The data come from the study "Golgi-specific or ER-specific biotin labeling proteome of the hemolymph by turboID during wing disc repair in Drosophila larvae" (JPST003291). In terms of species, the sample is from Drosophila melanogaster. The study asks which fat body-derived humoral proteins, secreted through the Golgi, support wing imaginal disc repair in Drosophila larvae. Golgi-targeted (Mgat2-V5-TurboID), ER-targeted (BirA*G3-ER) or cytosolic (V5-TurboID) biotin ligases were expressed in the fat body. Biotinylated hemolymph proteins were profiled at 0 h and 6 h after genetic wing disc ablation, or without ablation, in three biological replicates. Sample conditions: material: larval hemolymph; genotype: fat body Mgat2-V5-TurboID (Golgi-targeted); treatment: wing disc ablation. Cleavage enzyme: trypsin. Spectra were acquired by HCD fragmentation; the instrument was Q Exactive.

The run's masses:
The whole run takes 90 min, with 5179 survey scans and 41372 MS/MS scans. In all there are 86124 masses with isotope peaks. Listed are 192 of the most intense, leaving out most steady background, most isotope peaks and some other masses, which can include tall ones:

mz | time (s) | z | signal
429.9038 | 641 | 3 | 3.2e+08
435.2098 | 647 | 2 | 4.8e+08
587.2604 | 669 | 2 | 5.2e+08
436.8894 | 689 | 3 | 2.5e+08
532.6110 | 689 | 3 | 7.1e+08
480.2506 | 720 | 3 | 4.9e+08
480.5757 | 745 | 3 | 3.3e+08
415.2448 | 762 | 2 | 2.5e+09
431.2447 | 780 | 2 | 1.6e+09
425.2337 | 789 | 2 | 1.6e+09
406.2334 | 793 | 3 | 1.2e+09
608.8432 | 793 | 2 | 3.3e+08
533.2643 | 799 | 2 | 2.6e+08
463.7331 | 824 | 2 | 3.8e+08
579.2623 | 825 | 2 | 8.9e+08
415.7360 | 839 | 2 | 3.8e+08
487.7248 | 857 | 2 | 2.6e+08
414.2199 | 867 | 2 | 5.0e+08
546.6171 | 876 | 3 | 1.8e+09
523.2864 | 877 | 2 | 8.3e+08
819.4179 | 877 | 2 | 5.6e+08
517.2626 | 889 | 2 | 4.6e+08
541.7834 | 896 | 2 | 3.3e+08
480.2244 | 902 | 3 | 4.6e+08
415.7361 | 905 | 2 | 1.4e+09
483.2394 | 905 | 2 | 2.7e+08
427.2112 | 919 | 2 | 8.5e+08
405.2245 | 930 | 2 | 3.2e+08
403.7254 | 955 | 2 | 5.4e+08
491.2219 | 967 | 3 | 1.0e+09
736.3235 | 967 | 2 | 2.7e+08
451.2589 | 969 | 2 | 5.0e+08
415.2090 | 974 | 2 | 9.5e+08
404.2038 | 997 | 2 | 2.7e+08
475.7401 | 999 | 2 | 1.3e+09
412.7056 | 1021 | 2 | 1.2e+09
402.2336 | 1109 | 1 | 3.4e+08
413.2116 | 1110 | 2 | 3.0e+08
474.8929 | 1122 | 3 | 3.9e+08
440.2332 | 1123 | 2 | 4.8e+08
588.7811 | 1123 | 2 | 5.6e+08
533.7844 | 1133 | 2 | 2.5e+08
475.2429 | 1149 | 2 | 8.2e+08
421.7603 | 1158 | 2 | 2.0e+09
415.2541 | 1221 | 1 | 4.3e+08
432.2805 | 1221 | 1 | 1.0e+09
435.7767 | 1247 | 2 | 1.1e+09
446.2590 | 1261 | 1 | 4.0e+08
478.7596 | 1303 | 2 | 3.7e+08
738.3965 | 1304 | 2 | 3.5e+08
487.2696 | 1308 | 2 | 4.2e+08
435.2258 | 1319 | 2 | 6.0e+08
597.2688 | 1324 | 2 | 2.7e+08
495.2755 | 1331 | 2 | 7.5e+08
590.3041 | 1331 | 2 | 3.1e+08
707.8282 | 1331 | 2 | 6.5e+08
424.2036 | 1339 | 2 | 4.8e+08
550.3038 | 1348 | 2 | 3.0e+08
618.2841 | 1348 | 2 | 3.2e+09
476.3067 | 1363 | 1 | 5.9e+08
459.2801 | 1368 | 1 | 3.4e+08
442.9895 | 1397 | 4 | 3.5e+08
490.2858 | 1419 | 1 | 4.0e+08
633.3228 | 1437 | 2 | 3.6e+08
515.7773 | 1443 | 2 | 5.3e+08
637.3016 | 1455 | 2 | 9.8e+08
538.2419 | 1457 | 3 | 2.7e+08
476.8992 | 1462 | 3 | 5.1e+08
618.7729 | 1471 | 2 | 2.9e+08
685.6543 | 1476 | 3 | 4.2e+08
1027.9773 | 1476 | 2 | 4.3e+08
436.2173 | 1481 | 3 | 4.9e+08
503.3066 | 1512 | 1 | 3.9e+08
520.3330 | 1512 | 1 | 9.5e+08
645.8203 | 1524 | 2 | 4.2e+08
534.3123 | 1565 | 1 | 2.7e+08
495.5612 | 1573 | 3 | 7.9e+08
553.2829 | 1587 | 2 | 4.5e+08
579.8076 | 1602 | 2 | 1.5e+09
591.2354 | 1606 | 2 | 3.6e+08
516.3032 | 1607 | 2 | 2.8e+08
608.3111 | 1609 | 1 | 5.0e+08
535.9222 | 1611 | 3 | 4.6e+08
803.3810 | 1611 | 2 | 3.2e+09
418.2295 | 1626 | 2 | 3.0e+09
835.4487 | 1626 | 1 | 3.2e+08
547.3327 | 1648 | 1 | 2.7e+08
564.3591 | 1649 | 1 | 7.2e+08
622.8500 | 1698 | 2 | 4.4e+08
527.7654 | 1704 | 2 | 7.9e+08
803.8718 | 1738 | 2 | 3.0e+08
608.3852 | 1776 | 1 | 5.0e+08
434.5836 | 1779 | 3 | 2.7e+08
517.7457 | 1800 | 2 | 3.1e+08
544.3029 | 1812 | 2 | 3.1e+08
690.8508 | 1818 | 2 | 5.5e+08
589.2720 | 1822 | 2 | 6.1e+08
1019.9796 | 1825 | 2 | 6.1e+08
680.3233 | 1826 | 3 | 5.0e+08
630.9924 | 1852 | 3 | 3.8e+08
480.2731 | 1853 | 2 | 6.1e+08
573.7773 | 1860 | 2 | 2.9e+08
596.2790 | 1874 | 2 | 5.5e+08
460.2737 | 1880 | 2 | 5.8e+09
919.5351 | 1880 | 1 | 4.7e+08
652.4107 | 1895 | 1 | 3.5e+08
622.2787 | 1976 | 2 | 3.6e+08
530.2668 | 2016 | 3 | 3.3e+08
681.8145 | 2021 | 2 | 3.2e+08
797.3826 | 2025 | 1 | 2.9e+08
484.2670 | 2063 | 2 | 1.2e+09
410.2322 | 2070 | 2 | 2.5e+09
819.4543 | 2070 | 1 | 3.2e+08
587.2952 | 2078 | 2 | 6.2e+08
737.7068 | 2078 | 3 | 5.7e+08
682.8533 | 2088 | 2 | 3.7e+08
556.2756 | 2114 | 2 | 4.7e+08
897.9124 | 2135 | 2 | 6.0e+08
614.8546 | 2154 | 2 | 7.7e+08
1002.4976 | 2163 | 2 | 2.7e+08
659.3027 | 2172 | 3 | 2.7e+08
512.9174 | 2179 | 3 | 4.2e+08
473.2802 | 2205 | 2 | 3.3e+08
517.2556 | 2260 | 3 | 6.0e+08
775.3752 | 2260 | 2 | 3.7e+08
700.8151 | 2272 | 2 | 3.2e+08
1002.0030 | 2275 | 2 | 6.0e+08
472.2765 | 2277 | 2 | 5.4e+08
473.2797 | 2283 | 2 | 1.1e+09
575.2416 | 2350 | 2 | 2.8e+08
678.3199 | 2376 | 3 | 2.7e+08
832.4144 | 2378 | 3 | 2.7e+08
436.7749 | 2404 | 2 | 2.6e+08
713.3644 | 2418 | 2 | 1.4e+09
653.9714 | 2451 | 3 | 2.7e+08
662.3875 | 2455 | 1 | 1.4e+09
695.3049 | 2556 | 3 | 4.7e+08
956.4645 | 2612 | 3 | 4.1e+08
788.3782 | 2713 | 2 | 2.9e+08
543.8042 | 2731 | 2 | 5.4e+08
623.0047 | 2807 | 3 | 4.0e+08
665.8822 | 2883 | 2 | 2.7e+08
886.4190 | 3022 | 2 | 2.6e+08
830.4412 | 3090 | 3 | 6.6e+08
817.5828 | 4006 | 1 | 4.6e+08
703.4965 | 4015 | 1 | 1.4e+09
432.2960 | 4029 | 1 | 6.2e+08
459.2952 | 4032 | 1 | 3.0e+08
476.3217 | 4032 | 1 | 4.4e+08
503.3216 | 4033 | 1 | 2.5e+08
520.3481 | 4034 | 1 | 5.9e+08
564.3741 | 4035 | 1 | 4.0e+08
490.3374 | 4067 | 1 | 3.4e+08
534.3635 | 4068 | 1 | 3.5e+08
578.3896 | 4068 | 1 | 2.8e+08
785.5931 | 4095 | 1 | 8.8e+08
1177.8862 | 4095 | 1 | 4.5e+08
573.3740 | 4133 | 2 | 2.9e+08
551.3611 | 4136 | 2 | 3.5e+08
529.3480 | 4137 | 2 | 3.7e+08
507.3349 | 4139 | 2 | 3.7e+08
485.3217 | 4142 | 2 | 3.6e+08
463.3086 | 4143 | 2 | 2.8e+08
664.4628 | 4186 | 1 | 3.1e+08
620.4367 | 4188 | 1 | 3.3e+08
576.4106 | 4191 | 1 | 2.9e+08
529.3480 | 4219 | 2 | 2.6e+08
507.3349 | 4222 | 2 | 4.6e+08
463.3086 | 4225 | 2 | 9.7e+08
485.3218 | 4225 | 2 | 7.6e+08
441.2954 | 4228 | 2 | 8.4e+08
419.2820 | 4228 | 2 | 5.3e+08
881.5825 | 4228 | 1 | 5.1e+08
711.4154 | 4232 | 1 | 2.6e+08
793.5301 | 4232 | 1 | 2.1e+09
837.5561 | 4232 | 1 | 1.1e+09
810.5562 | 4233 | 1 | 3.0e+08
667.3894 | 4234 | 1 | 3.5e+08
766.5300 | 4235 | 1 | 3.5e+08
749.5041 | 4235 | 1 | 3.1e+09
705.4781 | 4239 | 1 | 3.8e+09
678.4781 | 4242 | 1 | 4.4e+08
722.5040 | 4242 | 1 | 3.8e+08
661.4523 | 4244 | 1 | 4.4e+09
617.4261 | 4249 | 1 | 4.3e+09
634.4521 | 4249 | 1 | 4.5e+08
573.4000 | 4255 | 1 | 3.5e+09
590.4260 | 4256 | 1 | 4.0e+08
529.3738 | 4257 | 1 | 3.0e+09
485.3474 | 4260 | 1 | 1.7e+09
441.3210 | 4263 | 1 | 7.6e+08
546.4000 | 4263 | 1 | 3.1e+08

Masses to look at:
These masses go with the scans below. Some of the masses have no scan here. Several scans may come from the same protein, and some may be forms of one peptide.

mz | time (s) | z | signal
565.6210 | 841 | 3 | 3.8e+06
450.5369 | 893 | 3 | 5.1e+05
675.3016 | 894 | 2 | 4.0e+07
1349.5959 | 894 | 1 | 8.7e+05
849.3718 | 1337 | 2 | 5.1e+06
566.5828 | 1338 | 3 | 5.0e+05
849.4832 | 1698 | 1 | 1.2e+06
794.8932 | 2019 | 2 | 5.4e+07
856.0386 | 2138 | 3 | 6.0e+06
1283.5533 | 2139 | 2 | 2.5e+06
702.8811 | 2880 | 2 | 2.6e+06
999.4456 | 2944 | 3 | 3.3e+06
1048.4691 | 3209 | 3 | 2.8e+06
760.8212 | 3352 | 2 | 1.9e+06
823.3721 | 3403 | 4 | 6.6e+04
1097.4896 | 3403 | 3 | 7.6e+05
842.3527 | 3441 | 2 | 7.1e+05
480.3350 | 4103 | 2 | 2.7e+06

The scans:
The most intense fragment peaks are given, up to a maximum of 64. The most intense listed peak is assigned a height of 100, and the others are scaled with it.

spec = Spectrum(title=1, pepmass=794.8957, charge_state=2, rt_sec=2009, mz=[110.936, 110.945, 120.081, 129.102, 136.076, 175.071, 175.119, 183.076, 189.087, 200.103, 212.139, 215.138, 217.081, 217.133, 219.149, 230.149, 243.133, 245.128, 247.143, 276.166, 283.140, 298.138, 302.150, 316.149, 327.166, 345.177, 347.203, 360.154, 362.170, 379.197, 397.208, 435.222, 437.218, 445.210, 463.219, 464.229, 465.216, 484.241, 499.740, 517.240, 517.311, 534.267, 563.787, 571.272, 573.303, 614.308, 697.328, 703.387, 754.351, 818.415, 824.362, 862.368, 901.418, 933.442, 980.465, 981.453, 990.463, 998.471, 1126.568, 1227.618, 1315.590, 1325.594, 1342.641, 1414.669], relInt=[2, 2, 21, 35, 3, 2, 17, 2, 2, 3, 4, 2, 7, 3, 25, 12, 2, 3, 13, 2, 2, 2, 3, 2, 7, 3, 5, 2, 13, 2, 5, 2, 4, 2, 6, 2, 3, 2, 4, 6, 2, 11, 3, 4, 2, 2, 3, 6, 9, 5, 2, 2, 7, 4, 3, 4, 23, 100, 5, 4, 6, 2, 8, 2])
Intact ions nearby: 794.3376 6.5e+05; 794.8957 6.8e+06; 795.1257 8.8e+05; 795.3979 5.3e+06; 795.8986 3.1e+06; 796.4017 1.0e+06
Best candidate: FVDTKPFGYPFDR
P(correct): 0.99
Source protein: Larval serum protein 1 gamma chain (Lsp1gamma, P11997)
Peaks accounted for:
y1	175.119
y3	437.218
y4	534.267
y5	697.328
y6	754.351
y7	901.418
y8	998.471
y8²⁺	499.740
y9	1126.568
y9²⁺	563.787
y10	1227.618
y10²⁺	614.308
y11	1342.641
b2	247.143
b3	362.170
b4	463.219
b12	1414.669
y4-NH3	517.240
y8-H2O	980.465
y8-NH3	981.453
b4-H2O	445.210
b5-H2O	573.303
b7-NH3	818.415
a2	219.149
a4	435.222
internal DT-CO	189.087
internal TK-H2O	212.139
internal DT	217.081
internal PF-CO	217.133
internal TK	230.149
internal PF	245.128
internal VDT-H2O	298.138
internal PFG	302.150
internal VDT	316.149
internal DTK-H2O	327.166
internal DTK	345.177
internal PFD	360.154
internal PFGY	465.216
F immonium	120.081
Y immonium	136.076

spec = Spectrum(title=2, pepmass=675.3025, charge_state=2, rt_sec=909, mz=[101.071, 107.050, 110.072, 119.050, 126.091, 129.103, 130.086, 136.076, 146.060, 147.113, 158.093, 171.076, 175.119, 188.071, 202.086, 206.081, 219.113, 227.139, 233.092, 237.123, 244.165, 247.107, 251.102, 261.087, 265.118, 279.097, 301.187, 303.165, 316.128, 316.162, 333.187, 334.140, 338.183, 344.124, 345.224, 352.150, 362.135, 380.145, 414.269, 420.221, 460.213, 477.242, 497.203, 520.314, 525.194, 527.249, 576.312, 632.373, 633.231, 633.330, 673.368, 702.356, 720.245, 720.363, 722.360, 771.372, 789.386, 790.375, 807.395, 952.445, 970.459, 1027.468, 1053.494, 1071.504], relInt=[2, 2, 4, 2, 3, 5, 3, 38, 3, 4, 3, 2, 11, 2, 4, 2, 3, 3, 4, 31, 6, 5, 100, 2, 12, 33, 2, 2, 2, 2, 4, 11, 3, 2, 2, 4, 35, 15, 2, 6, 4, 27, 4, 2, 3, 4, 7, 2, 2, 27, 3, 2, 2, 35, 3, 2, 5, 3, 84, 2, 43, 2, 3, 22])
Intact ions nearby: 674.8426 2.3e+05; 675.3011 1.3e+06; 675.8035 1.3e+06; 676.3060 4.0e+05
Best candidate: DYTYSSGVGSGTR
P(correct): 0.99
Source protein: Larval serum protein 1 gamma chain (Lsp1gamma, P11997)
Peaks accounted for:
y1	175.119
y3	333.187
y4	420.221
y5	477.242
y6	576.312
y7	633.330
y8	720.363
y9	807.395
y10	970.459
y11	1071.504
b2	279.097
b3	380.145
y1-NH3	158.093
y3-NH3	316.162
y5-NH3	460.213
y8-H2O	702.356
y9-H2O	789.386
y9-NH3	790.375
y10-H2O	952.445
y11-H2O	1053.494
y11-H2O²⁺	527.249
b2-H2O	261.087
b3-H2O	362.135
b4-H2O	525.194
a2	251.102
a3	352.150
internal YT-CO	237.123
internal YT-H2O	247.107
internal YT	265.118
Y immonium	136.076

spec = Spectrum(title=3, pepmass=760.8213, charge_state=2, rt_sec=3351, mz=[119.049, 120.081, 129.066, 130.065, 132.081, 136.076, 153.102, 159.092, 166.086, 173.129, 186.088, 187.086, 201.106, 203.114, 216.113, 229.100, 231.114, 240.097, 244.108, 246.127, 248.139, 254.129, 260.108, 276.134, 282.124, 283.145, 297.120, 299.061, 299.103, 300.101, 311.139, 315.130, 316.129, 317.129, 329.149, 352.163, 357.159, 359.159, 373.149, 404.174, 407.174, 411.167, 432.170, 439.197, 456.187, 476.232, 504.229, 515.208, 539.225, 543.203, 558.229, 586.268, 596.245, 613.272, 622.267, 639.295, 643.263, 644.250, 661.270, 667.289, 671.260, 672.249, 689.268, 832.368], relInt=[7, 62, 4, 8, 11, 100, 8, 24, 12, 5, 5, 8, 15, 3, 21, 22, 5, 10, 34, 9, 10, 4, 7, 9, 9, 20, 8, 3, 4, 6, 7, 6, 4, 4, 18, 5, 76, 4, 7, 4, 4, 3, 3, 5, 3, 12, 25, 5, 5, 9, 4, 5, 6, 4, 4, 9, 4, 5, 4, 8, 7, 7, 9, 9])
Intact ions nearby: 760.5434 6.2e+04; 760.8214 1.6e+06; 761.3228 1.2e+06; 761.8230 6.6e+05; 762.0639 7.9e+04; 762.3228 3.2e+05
Best candidate: GWEQGMPMQFYF
P(correct): 0.99
Source protein: Larval serum protein 1 gamma chain (Lsp1gamma, P11997)
Peaks accounted for:
y1	166.086
y2	329.149
y6	832.368
b2	244.108
b3	373.149
b5	558.229
b6	689.268
y2-H2O	311.139
y4-H2O	586.268
b6-H2O	671.260
b6-NH3	672.249
a2	216.113
internal QG	186.088
internal MP-CO	201.106
internal MP	229.100
internal QF-CO	248.139
internal MQ	260.108
internal QF	276.134
internal EQG-H2O	297.120
internal EQG	315.130
internal WE	316.129
internal QGM	317.129
internal PMQ	357.159
internal MQF	407.174
internal QFY	439.197
internal PMQF	504.229
internal PMQFY	667.289
F immonium	120.081
Y immonium	136.076
W immonium	159.092

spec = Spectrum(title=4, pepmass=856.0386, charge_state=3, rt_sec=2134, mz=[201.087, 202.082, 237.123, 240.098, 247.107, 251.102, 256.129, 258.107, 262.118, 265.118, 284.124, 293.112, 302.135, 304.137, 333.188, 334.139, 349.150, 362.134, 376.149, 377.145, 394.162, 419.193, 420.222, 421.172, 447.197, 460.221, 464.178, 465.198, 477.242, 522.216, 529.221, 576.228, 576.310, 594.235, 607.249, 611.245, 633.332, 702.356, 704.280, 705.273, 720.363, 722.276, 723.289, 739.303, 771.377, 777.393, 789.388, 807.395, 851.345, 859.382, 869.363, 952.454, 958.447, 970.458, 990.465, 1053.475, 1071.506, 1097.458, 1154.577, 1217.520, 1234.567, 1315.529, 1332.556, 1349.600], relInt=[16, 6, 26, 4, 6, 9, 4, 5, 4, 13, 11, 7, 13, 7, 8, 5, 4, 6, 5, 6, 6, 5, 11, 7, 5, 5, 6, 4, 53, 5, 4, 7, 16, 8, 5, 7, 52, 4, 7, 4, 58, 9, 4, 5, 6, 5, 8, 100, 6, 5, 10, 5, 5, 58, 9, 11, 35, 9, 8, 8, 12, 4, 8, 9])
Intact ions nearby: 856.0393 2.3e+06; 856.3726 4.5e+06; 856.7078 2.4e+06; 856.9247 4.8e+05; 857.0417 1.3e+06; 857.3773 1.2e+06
Compared with scan 2, this peptide measures about 1216.50 Da heavier. The peaks in common include that scan's y4, y5, y6, y7, y8, y9, y10 and y11.
Best candidate: AETYEQFSNFDYTYSSGVGSGTR
P(correct): 0.99
Source protein: Larval serum protein 1 gamma chain (Lsp1gamma, P11997)
Peaks accounted for:
y3	333.188
y4	420.222
y5	477.242
y6	576.310
y7	633.332
y8	720.363
y9	807.395
y10	970.458
y11	1071.506
y12	1234.567
y13	1349.600
b2	201.087
b3	302.135
b4	465.198
b5	594.235
b7	869.363
b10	1217.520
y8-H2O	702.356
y9-H2O	789.388
y10-H2O	952.454
b3-H2O	284.124
b5-H2O	576.228
b6-NH3	705.273
internal SN	202.082
internal TY-CO	237.123
internal EQ-H2O	240.098
internal TY-H2O	247.107
internal YS	251.102
internal EQ	258.107
internal NF	262.118
internal TY	265.118
internal YE	293.112
internal FSN	349.150
internal ETY-H2O	376.149
internal NFD	377.145
internal ETY	394.162
internal YEQ	421.172
internal SNFD	464.178
internal TYEQ	522.216

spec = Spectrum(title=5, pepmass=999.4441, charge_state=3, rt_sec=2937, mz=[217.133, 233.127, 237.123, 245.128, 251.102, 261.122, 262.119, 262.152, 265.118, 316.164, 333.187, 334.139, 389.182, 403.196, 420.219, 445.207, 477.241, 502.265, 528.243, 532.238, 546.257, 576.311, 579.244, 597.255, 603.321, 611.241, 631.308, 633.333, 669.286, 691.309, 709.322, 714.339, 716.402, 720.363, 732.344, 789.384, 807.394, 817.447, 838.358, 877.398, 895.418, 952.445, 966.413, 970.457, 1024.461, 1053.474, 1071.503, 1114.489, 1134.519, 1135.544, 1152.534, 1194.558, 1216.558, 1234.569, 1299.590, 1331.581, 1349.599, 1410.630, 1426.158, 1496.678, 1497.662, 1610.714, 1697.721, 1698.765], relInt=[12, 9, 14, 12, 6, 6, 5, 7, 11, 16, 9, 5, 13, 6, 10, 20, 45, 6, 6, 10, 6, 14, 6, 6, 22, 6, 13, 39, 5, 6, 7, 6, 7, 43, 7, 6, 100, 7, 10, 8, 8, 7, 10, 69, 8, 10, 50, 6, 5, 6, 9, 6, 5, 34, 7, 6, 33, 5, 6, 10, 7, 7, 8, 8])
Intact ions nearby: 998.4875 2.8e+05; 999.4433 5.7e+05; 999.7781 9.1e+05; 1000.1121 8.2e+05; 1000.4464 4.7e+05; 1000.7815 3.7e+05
Relative to scan 4, this peptide measures about 430.22 Da heavier. Recurring here: scan 4's y6, y7, y8, y9, y10, y11, y12 and y13. Shifted by that mass: that scan's b2 to 631.308 (b6 here), b4 to 895.418 (b8 here), b5 to 1024.461 (b9 here), b7 to 1299.590 (b11 here).
Best candidate: VSPFAETYEQFSNFDYTYSSGVGSGTR
P(correct): 0.99
Source protein: Larval serum protein 1 gamma chain (Lsp1gamma, P11997)
Peaks accounted for:
y3	333.187
y4	420.219
y5	477.241
y6	576.311
y7	633.333
y8	720.363
y9	807.394
y10	970.457
y11	1071.503
y12	1234.569
y13	1349.599
y14	1496.678
y15	1610.714
b5	502.265
b6	631.308
b8	895.418
b9	1024.461
b11	1299.590
y3-NH3	316.164
y4-NH3	403.196
y9-H2O	789.384
y10-H2O	952.445
y12-H2O	1216.558
y13-H2O	1331.581
b7-H2O	714.339
b8-H2O	877.398
b10-H2O	1134.519
internal PF-CO	217.133
internal TY-CO	237.123
internal PF	245.128
internal YS	251.102
internal NF	262.119
internal TY	265.118
internal PFAE	445.207
internal PFAET	546.257
internal PFAETY	709.322

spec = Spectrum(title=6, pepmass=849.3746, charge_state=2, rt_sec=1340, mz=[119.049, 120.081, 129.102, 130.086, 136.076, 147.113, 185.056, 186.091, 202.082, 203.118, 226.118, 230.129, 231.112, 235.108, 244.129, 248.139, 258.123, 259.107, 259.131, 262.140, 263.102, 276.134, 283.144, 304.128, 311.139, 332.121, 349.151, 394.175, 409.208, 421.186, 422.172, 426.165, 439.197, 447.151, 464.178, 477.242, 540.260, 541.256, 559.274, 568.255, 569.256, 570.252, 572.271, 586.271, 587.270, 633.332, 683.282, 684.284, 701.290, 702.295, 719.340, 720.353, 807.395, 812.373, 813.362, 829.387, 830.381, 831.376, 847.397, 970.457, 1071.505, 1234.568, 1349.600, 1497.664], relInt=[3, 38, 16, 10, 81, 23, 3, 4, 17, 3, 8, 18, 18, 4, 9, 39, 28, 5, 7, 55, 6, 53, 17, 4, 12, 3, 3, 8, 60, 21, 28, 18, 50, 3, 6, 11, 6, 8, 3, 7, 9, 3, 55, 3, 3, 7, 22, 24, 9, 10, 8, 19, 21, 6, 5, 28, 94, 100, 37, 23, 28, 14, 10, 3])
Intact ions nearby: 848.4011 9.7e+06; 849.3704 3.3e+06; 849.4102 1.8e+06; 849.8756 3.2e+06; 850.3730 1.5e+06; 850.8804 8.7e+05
Compared with scan 2, this peptide measures about 348.14 Da heavier. The peaks in common include scan 2's y5, y7, y9, y10 and y11.
Best candidate: SNFDYTYSSGVGSGTR
P(correct): 0.99
Source protein: Larval serum protein 1 gamma chain (Lsp1gamma, P11997)
Peaks accounted for:
y5	477.242
y7	633.332
y9	807.395
y10	970.457
y11	1071.505
y12	1234.568
y13	1349.600
b2	202.082
b3	349.151
b4	464.178
b2-NH3	185.056
b3-NH3	332.121
b4-NH3	447.151
internal SGV-H2O	226.118
internal SGV	244.129
internal FDY	426.165
F immonium	120.081
Y immonium	136.076

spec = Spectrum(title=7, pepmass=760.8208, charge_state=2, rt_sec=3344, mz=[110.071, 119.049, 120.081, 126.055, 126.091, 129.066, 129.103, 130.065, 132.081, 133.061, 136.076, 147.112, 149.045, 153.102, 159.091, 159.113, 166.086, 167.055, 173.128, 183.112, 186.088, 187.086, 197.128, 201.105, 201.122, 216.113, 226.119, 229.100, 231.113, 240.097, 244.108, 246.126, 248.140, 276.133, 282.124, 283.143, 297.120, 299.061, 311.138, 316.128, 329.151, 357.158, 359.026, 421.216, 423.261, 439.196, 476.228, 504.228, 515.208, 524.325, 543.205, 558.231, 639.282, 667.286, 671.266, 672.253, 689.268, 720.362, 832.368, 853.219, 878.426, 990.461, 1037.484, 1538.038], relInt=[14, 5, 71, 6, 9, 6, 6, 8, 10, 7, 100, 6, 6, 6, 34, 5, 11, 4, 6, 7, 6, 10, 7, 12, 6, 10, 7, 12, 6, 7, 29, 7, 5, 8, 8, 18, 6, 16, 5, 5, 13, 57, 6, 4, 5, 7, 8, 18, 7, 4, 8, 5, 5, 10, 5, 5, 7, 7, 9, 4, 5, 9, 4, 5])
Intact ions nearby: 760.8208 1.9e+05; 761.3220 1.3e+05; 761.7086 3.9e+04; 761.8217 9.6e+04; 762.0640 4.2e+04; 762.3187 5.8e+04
The same precursor as scan 3 and at about the same time. Recurring here: scan 3's b2, b5, b6, y1, y2 and y6.
Best candidate: GWEQGMPMQFYF
P(correct): 0.80
Source protein: Larval serum protein 1 gamma chain (Lsp1gamma, P11997), if the peptide is right
Peaks accounted for:
y1	166.086
y2	329.151
y6	832.368
b2	244.108
b5	558.231
b6	689.268
y2-H2O	311.138
b6-H2O	671.266
a2	216.113
internal QG	186.088
internal MP-CO	201.105
internal MP	229.100
internal QF-CO	248.140
internal QF	276.133
internal WE	316.128
internal PMQ	357.158
internal QFY	439.196
internal PMQF	504.228
internal PMQFY	667.286
F immonium	120.081
Y immonium	136.076
W immonium	159.091

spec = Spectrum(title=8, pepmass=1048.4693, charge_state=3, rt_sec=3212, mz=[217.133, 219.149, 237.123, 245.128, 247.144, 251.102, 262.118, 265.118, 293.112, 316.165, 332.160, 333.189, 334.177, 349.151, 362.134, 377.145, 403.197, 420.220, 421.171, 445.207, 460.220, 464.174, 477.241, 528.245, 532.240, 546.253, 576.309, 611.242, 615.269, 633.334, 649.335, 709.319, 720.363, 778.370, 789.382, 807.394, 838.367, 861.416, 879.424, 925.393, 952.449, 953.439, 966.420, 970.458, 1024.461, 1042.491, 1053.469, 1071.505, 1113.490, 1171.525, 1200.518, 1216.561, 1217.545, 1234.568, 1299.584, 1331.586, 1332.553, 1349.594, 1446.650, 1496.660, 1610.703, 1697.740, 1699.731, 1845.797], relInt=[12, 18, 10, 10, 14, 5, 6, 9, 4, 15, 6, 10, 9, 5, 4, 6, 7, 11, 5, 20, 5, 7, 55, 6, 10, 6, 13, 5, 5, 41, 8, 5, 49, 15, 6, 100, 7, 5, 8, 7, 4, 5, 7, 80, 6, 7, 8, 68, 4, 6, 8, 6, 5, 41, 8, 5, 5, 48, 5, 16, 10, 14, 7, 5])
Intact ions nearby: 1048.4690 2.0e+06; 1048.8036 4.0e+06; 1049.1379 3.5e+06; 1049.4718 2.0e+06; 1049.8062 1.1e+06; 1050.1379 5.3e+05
Compared with scan 5, the neutral mass is about 147.08 Da heavier. Shared peaks include scan 5's y8, y9, y10, y11, y12, y13, y14 and y15. Shifted by that mass: scan 5's b5 to 649.335 (b6 here), b6 to 778.370 (b7 here), b8 to 1042.491 (b9 here), b9 to 1171.525 (b10 here), b11 to 1446.650 (b12 here).
Best candidate: FVSPFAETYEQFSNFDYTYSSGVGSGTR
P(correct): 0.99
Source protein: Larval serum protein 1 gamma chain (Lsp1gamma, P11997)
Peaks accounted for:
y3	333.189
y4	420.220
y5	477.241
y6	576.309
y7	633.334
y8	720.363
y9	807.394
y10	970.458
y11	1071.505
y12	1234.568
y13	1349.594
y14	1496.660
y15	1610.703
y16	1697.740
y26³⁺	966.420
b2	247.144
b3	334.177
b6	649.335
b7	778.370
b8	879.424
b9	1042.491
b10	1171.525
b11	1299.584
b12	1446.650
y4-NH3	403.197
y9-H2O	789.382
y10-H2O	952.449
y10-NH3	953.439
y12-H2O	1216.561
y12-NH3	1217.545
y13-H2O	1331.586
b3-H2O	316.165
b8-H2O	861.416
a2	219.149
internal PF-CO	217.133
internal TY-CO	237.123
internal PF	245.128
internal YS	251.102
internal NF	262.118
internal TY	265.118
internal YE	293.112
internal SPF	332.160
internal FSN	349.151
internal NFD	377.145
internal YEQ	421.171
internal PFAE	445.207
internal SNFD	464.174
internal PFAET	546.253
internal PFAETY	709.319

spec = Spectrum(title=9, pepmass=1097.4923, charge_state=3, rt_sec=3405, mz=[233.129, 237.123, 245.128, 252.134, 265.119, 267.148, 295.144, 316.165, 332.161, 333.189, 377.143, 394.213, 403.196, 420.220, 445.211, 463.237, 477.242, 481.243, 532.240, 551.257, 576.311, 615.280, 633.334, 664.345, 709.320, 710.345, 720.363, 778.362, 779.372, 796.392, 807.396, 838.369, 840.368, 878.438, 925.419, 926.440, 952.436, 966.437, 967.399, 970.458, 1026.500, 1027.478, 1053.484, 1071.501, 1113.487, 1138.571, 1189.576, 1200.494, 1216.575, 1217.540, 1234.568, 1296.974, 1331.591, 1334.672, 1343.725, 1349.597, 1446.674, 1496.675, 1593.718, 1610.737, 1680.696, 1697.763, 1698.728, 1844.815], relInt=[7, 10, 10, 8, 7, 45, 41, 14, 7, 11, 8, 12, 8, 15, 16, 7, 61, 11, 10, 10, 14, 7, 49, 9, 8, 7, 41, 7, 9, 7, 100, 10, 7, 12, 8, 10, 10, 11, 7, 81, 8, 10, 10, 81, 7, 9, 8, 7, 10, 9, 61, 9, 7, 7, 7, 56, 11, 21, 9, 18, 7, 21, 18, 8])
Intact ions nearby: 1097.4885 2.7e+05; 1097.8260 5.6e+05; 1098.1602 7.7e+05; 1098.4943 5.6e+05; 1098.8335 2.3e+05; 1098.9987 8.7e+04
Compared with scan 8, this peptide measures about 147.07 Da heavier. The peaks in common include scan 8's y9, y10, y11, y12, y13, y14, y15 and y16. Moved by the same mass: that scan's b2 to 394.213 (b3 here), b3 to 481.243 (b4 here), b6 to 796.392 (b7 here), b8 to 1026.500 (b9 here), b9 to 1189.576 (b10 here).
Best candidate: FFVSPFAETYEQFSNFDYTYSSGVGSGTR
P(correct): 0.99
Source protein: Larval serum protein 1 gamma chain (Lsp1gamma, P11997)
Peaks accounted for:
y3	333.189
y4	420.220
y5	477.242
y6	576.311
y7	633.334
y8	720.363
y9	807.396
y10	970.458
y11	1071.501
y12	1234.568
y13	1349.597
y14	1496.675
y15	1610.737
y16	1697.763
y17	1844.815
b2	295.144
b3	394.213
b4	481.243
b7	796.392
b9	1026.500
b10	1189.576
b12	1446.674
b13	1593.718
y3-NH3	316.165
y4-NH3	403.196
y10-H2O	952.436
y11-H2O	1053.484
y12-H2O	1216.575
y12-NH3	1217.540
y13-H2O	1331.591
y16-NH3	1680.696
y16-H2O²⁺	840.368
b4-H2O	463.237
a2	267.148
internal TY-CO	237.123
internal PF	245.128
internal TY	265.119
internal SPF	332.161
internal NFD	377.143
internal PFAE	445.211
internal PFAETY	709.320

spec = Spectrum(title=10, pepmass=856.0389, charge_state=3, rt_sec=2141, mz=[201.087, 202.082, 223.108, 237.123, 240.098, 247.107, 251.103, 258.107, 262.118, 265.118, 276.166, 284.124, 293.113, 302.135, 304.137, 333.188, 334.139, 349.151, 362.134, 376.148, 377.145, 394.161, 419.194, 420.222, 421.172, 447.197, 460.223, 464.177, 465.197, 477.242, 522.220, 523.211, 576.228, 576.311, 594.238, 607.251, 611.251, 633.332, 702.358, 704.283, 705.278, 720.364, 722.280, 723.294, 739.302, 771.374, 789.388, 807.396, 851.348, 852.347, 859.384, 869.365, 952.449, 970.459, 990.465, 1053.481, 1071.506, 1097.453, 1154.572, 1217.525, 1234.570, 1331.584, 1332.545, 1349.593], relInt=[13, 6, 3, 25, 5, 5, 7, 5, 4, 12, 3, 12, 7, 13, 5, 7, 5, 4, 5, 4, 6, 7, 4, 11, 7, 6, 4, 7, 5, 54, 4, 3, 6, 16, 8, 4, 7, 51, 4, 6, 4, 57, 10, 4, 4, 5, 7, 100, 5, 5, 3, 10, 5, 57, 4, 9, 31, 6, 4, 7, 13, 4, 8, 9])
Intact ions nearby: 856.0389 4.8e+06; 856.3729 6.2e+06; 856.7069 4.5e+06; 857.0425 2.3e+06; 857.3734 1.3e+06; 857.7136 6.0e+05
Same precursor as scan 4 and at about the same time. The peaks in common include scan 4's y6, y7, y8, y9, y10, y11, y12 and y13.
Best candidate: AETYEQFSNFDYTYSSGVGSGTR
P(correct): 0.99
Source protein: Larval serum protein 1 gamma chain (Lsp1gamma, P11997)
Peaks accounted for:
y2	276.166
y3	333.188
y4	420.222
y5	477.242
y6	576.311
y7	633.332
y8	720.364
y9	807.396
y10	970.459
y11	1071.506
y12	1234.570
y13	1349.593
b2	201.087
b3	302.135
b4	465.197
b5	594.238
b7	869.365
b11	1332.545
y8-H2O	702.358
y9-H2O	789.388
y10-H2O	952.449
y13-H2O	1331.584
b3-H2O	284.124
b5-H2O	576.228
b6-H2O	704.283
b6-NH3	705.278
b7-NH3	852.347
internal SN	202.082
internal YS-CO	223.108
internal TY-CO	237.123
internal EQ-H2O	240.098
internal TY-H2O	247.107
internal YS	251.103
internal EQ	258.107
internal NF	262.118
internal TY	265.118
internal YE	293.113
internal FSN	349.151
internal ETY-H2O	376.148
internal NFD	377.145
internal ETY	394.161
internal YEQ	421.172
internal SNFD	464.177
internal TYEQ	522.220

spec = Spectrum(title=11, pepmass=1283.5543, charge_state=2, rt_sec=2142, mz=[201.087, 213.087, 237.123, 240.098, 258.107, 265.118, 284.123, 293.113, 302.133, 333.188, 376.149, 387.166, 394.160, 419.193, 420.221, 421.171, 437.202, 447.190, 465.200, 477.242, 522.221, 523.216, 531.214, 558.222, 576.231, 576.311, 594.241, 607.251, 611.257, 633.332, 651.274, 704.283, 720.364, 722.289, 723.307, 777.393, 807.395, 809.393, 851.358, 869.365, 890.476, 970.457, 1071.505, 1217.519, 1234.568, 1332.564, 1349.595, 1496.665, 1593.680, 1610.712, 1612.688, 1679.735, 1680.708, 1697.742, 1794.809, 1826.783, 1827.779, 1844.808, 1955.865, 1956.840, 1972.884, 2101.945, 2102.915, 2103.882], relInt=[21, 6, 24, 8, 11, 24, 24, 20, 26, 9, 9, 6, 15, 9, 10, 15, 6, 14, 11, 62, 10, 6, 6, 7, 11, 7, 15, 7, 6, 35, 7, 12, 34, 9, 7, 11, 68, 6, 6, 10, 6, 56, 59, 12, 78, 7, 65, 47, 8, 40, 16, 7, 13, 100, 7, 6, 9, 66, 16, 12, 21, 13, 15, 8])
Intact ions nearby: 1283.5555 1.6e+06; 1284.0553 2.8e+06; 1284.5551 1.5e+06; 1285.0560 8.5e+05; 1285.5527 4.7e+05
The same neutral mass as scan 4, at another charge and at about the same time. Recurring here: that scan's y6, y7, y8, y9, y10, y11, y12 and y13.
Best candidate: AETYEQFSNFDYTYSSGVGSGTR
P(correct): 0.99
Source protein: Larval serum protein 1 gamma chain (Lsp1gamma, P11997)
Peaks accounted for:
y3	333.188
y4	420.221
y5	477.242
y6	576.311
y7	633.332
y8	720.364
y9	807.395
y10	970.457
y11	1071.505
y12	1234.568
y13	1349.595
y14	1496.665
y15	1610.712
y16	1697.742
y17	1844.808
y18	1972.884
b2	201.087
b3	302.133
b4	465.200
b5	594.241
b6	722.289
b7	869.365
b10	1217.519
y15-NH3	1593.680
y16-H2O	1679.735
y16-NH3	1680.708
y17-H2O	1826.783
y17-NH3	1827.779
y18-NH3	1955.865
b3-H2O	284.123
b4-H2O	447.190
b5-H2O	576.231
b6-H2O	704.283
b7-H2O	851.358
a4	437.202
internal TY-CO	237.123
internal EQ-H2O	240.098
internal EQ	258.107
internal TY	265.118
internal YE	293.113
internal ETY-H2O	376.149
internal ETY	394.160
internal YEQ	421.171
internal TYEQ	522.221

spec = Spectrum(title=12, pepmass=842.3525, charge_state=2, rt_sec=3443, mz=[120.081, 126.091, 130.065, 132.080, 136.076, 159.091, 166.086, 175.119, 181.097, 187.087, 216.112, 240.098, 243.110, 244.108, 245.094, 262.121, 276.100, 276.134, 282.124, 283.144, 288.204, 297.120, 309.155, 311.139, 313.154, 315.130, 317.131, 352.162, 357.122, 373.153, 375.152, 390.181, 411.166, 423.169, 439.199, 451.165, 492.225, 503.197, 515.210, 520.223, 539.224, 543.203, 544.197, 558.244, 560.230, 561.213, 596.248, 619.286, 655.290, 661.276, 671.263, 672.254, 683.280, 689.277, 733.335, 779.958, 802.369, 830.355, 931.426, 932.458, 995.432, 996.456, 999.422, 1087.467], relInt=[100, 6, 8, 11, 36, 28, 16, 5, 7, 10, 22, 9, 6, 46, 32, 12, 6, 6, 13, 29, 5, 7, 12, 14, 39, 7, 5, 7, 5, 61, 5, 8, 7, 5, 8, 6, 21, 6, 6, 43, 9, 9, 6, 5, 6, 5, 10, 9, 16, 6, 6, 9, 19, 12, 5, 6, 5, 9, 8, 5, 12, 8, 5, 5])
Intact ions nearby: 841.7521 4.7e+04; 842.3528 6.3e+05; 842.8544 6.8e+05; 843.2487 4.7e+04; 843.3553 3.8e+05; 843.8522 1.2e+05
Compared with scan 3, the neutral mass is about 163.06 Da heavier. Recurring here: that scan's b2, b3, b6 and y1. Shifted by that mass: that scan's y6 to 995.432 (y7 here).
Best candidate: GWEQGMPM[+15.9949]QFYFF
P(correct): 0.65
Source protein: Larval serum protein 1 gamma chain (Lsp1gamma, P11997), if the peptide is right
Peaks accounted for:
y1	166.086
y2	313.154
y7	995.432
b2	244.108
b3	373.153
b6	689.277
b6-H2O	671.263
a2	216.112
a6	661.276
internal PM[+15.9949]	245.094
internal M[+15.9949]Q	276.100
internal QF	276.134
internal FY-CO	283.144
internal EQG-H2O	297.120
internal FY	311.139
internal EQG	315.130
internal M[+15.9949]QF	423.169
internal QFY	439.199
internal PM[+15.9949]QF	520.223
internal PM[+15.9949]QFY	683.280
internal PM[+15.9949]QFYF	830.355
F immonium	120.081
Y immonium	136.076
W immonium	159.091

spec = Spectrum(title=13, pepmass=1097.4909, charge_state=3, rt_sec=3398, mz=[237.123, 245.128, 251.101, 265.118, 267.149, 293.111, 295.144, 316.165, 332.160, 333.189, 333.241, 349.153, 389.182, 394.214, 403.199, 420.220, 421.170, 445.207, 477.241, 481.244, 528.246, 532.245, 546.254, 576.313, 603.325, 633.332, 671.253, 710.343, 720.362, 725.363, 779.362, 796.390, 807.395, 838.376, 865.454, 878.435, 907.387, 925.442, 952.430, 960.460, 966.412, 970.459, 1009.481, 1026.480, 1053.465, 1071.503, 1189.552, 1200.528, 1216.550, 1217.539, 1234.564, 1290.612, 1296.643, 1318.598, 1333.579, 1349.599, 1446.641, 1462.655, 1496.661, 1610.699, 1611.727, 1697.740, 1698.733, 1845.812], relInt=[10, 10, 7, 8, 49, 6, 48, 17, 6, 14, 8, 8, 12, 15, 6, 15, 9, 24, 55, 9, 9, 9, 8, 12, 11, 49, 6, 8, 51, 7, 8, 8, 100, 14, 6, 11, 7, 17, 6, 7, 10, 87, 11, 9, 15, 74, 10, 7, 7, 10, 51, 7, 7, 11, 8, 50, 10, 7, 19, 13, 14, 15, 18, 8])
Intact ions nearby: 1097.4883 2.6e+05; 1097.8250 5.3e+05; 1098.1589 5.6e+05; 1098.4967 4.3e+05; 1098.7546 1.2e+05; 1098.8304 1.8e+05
The same precursor as scan 9 and at about the same time. Recurring here: that scan's y8, y9, y10, y11, y12, y13, y14 and y16.
Best candidate: FFVSPFAETYEQFSNFDYTYSSGVGSGTR
P(correct): 0.99
Source protein: Larval serum protein 1 gamma chain (Lsp1gamma, P11997)
Peaks accounted for:
y3	333.189
y4	420.220
y5	477.241
y6	576.313
y7	633.332
y8	720.362
y9	807.395
y10	970.459
y11	1071.503
y12	1234.564
y13	1349.599
y14	1496.661
y15	1610.699
y16	1697.740
b2	295.144
b3	394.214
b4	481.244
b6	725.363
b7	796.390
b8	925.442
b9	1026.480
b10	1189.552
b11	1318.598
b12	1446.641
y3-NH3	316.165
y4-NH3	403.199
y12-H2O	1216.550
y12-NH3	1217.539
a2	267.149
internal TY-CO	237.123
internal PF	245.128
internal YS	251.101
internal TY	265.118
internal YE	293.111
internal SPF	332.160
internal FSN	349.153
internal YEQ	421.170
internal PFAE	445.207
internal PFAET	546.254
y16 isotope	1698.733

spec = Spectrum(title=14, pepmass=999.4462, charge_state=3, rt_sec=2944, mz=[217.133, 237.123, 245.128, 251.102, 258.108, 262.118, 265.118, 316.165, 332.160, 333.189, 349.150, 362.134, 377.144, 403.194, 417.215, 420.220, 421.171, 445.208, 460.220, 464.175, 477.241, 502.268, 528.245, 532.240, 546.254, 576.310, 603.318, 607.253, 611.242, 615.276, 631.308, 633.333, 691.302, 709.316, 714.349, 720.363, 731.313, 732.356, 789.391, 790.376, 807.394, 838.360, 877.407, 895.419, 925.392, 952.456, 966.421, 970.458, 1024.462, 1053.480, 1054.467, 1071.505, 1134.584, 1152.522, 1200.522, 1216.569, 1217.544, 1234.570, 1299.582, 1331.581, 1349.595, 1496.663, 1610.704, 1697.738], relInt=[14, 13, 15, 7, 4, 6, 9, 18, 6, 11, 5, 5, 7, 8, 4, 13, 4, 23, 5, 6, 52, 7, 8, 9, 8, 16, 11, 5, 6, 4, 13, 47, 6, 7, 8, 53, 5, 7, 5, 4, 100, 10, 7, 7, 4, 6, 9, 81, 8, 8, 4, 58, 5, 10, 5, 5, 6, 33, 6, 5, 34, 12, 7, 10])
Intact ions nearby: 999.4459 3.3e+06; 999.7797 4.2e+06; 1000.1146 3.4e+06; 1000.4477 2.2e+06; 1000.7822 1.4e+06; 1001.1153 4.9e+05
The same precursor as scan 5 and at about the same time. Shared peaks include that scan's y8, y9, y10, y11, y12, y13, y14 and y15.
Best candidate: VSPFAETYEQFSNFDYTYSSGVGSGTR
P(correct): 0.99
Source protein: Larval serum protein 1 gamma chain (Lsp1gamma, P11997)
Peaks accounted for:
y3	333.189
y4	420.220
y5	477.241
y6	576.310
y7	633.333
y8	720.363
y9	807.394
y10	970.458
y11	1071.505
y12	1234.570
y13	1349.595
y14	1496.663
y15	1610.704
y16	1697.738
y26³⁺	966.421
b5	502.268
b6	631.308
b7	732.356
b8	895.419
b9	1024.462
b10	1152.522
b11	1299.582
y3-NH3	316.165
y4-NH3	403.194
y9-H2O	789.391
y9-NH3	790.376
y10-H2O	952.456
y12-H2O	1216.569
y12-NH3	1217.544
y13-H2O	1331.581
b7-H2O	714.349
b8-H2O	877.407
internal PF-CO	217.133
internal TY-CO	237.123
internal PF	245.128
internal YS	251.102
internal EQ	258.108
internal NF	262.118
internal TY	265.118
internal SPF	332.160
internal FSN	349.150
internal NFD	377.144
internal YEQ	421.171
internal PFAE	445.208
internal SNFD	464.175
internal PFAET	546.254
internal PFAETY	709.316

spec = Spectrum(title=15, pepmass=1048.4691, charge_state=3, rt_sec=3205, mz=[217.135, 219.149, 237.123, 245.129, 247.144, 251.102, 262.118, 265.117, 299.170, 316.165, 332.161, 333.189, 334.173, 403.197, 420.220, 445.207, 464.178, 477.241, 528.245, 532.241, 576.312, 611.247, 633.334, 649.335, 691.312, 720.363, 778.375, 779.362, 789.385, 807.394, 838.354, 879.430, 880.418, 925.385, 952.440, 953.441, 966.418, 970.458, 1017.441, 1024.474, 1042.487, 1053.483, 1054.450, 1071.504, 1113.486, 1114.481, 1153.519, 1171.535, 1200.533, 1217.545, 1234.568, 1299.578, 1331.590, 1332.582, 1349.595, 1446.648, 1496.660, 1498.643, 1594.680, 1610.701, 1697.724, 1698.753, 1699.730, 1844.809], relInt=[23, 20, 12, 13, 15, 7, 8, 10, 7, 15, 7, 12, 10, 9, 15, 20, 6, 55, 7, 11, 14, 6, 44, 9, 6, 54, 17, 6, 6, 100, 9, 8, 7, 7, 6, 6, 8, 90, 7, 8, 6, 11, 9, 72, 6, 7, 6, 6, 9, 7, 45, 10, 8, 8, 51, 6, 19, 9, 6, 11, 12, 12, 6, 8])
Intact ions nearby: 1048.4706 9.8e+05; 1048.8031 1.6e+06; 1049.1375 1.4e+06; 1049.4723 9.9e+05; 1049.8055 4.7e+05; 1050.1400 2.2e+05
The same precursor as scan 8 and at about the same time. The peaks in common include scan 8's y10, y11, y12, y13, y14, y15, y16 and y26³⁺.
Best candidate: FVSPFAETYEQFSNFDYTYSSGVGSGTR
P(correct): 0.99
Source protein: Larval serum protein 1 gamma chain (Lsp1gamma, P11997)
Peaks accounted for:
y3	333.189
y4	420.220
y5	477.241
y6	576.312
y7	633.334
y8	720.363
y9	807.394
y10	970.458
y11	1071.504
y12	1234.568
y13	1349.595
y14	1496.660
y15	1610.701
y16	1697.724
y17	1844.809
y26³⁺	966.418
b2	247.144
b3	334.173
b6	649.335
b7	778.375
b8	879.430
b9	1042.487
b10	1171.535
b11	1299.578
b12	1446.648
y4-NH3	403.197
y9-H2O	789.385
y10-H2O	952.440
y10-NH3	953.441
y11-H2O	1053.483
y12-NH3	1217.545
y13-H2O	1331.590
y13-NH3	1332.582
b3-H2O	316.165
b9-H2O	1024.474
b10-H2O	1153.519
a2	219.149
internal PF-CO	217.135
internal TY-CO	237.123
internal PF	245.129
internal YS	251.102
internal NF	262.118
internal TY	265.117
internal SPF	332.161
internal PFAE	445.207
internal SNFD	464.178

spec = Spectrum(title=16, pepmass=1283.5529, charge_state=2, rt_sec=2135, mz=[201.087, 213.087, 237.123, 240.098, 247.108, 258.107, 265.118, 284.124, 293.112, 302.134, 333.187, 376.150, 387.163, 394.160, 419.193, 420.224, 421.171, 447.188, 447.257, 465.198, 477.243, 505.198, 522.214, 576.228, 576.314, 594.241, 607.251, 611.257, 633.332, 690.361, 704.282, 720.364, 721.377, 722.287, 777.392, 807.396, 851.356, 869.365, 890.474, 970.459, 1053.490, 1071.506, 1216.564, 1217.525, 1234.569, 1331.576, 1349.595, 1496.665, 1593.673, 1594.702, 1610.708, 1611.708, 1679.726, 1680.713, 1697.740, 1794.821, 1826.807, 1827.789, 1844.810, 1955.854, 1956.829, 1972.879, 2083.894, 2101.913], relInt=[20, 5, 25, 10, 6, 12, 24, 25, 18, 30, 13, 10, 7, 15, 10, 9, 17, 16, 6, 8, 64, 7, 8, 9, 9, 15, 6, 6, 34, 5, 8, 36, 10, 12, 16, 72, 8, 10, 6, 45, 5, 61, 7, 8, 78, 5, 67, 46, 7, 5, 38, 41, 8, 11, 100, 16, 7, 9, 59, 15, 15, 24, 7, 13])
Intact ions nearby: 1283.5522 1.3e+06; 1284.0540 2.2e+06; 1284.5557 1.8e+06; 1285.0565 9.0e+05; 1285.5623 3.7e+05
Same neutral mass as scan 4, in a different charge state and at about the same time. Recurring here: scan 4's y6, y7, y8, y9, y10, y11, y12 and y13.
Best candidate: AETYEQFSNFDYTYSSGVGSGTR
P(correct): 0.99
Source protein: Larval serum protein 1 gamma chain (Lsp1gamma, P11997)
Peaks accounted for:
y3	333.187
y4	420.224
y5	477.243
y6	576.314
y7	633.332
y8	720.364
y9	807.396
y10	970.459
y11	1071.506
y12	1234.569
y13	1349.595
y14	1496.665
y15	1610.708
y16	1697.740
y17	1844.810
y18	1972.879
y19	2101.913
b2	201.087
b3	302.134
b4	465.198
b5	594.241
b7	869.365
y11-H2O	1053.490
y12-H2O	1216.564
y13-H2O	1331.576
y15-NH3	1593.673
y16-H2O	1679.726
y16-NH3	1680.713
y17-H2O	1826.807
y17-NH3	1827.789
y18-NH3	1955.854
y19-H2O	2083.894
b3-H2O	284.124
b4-H2O	447.188
b5-H2O	576.228
b6-H2O	704.282
b7-H2O	851.356
internal TY-CO	237.123
internal EQ-H2O	240.098
internal TY-H2O	247.108
internal EQ	258.107
internal TY	265.118
internal YE	293.112
internal ETY-H2O	376.150
internal ETY	394.160
internal YEQ	421.171
y15 isotope	1611.708

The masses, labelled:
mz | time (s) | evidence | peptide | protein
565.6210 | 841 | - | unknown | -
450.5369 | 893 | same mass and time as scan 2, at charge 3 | DYTYSSGVGSGTR | Lsp1gamma
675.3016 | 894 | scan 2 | DYTYSSGVGSGTR | Lsp1gamma
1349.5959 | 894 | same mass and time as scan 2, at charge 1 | DYTYSSGVGSGTR | Lsp1gamma
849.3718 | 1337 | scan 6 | SNFDYTYSSGVGSGTR | Lsp1gamma
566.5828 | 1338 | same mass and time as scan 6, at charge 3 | SNFDYTYSSGVGSGTR | Lsp1gamma
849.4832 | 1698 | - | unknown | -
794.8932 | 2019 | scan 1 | FVDTKPFGYPFDR | Lsp1gamma
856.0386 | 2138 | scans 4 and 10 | AETYEQFSNFDYTYSSGVGSGTR | Lsp1gamma
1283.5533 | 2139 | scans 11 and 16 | AETYEQFSNFDYTYSSGVGSGTR | Lsp1gamma
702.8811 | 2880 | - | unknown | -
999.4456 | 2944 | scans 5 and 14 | VSPFAETYEQFSNFDYTYSSGVGSGTR | Lsp1gamma
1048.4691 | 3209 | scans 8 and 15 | FVSPFAETYEQFSNFDYTYSSGVGSGTR | Lsp1gamma
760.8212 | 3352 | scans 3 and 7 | GWEQGMPMQFYF | Lsp1gamma
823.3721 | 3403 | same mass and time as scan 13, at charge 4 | FFVSPFAETYEQFSNFDYTYSSGVGSGTR | Lsp1gamma
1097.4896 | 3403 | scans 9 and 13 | FFVSPFAETYEQFSNFDYTYSSGVGSGTR | Lsp1gamma
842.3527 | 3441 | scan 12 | GWEQGMPM[+15.9949]QFYFF (uncertain) | Lsp1gamma, if the peptide is right
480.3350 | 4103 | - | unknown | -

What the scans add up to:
- Scans 1, 2, 3, 4, 5, 6, 8, 9, 10, 11, 13, 14, 15 and 16: 8 peptides of Larval serum protein 1 gamma chain (Lsp1gamma, P11997). These scans cover residues 675-727 of its 772 residues. Scans 7 and 12 may belong here too.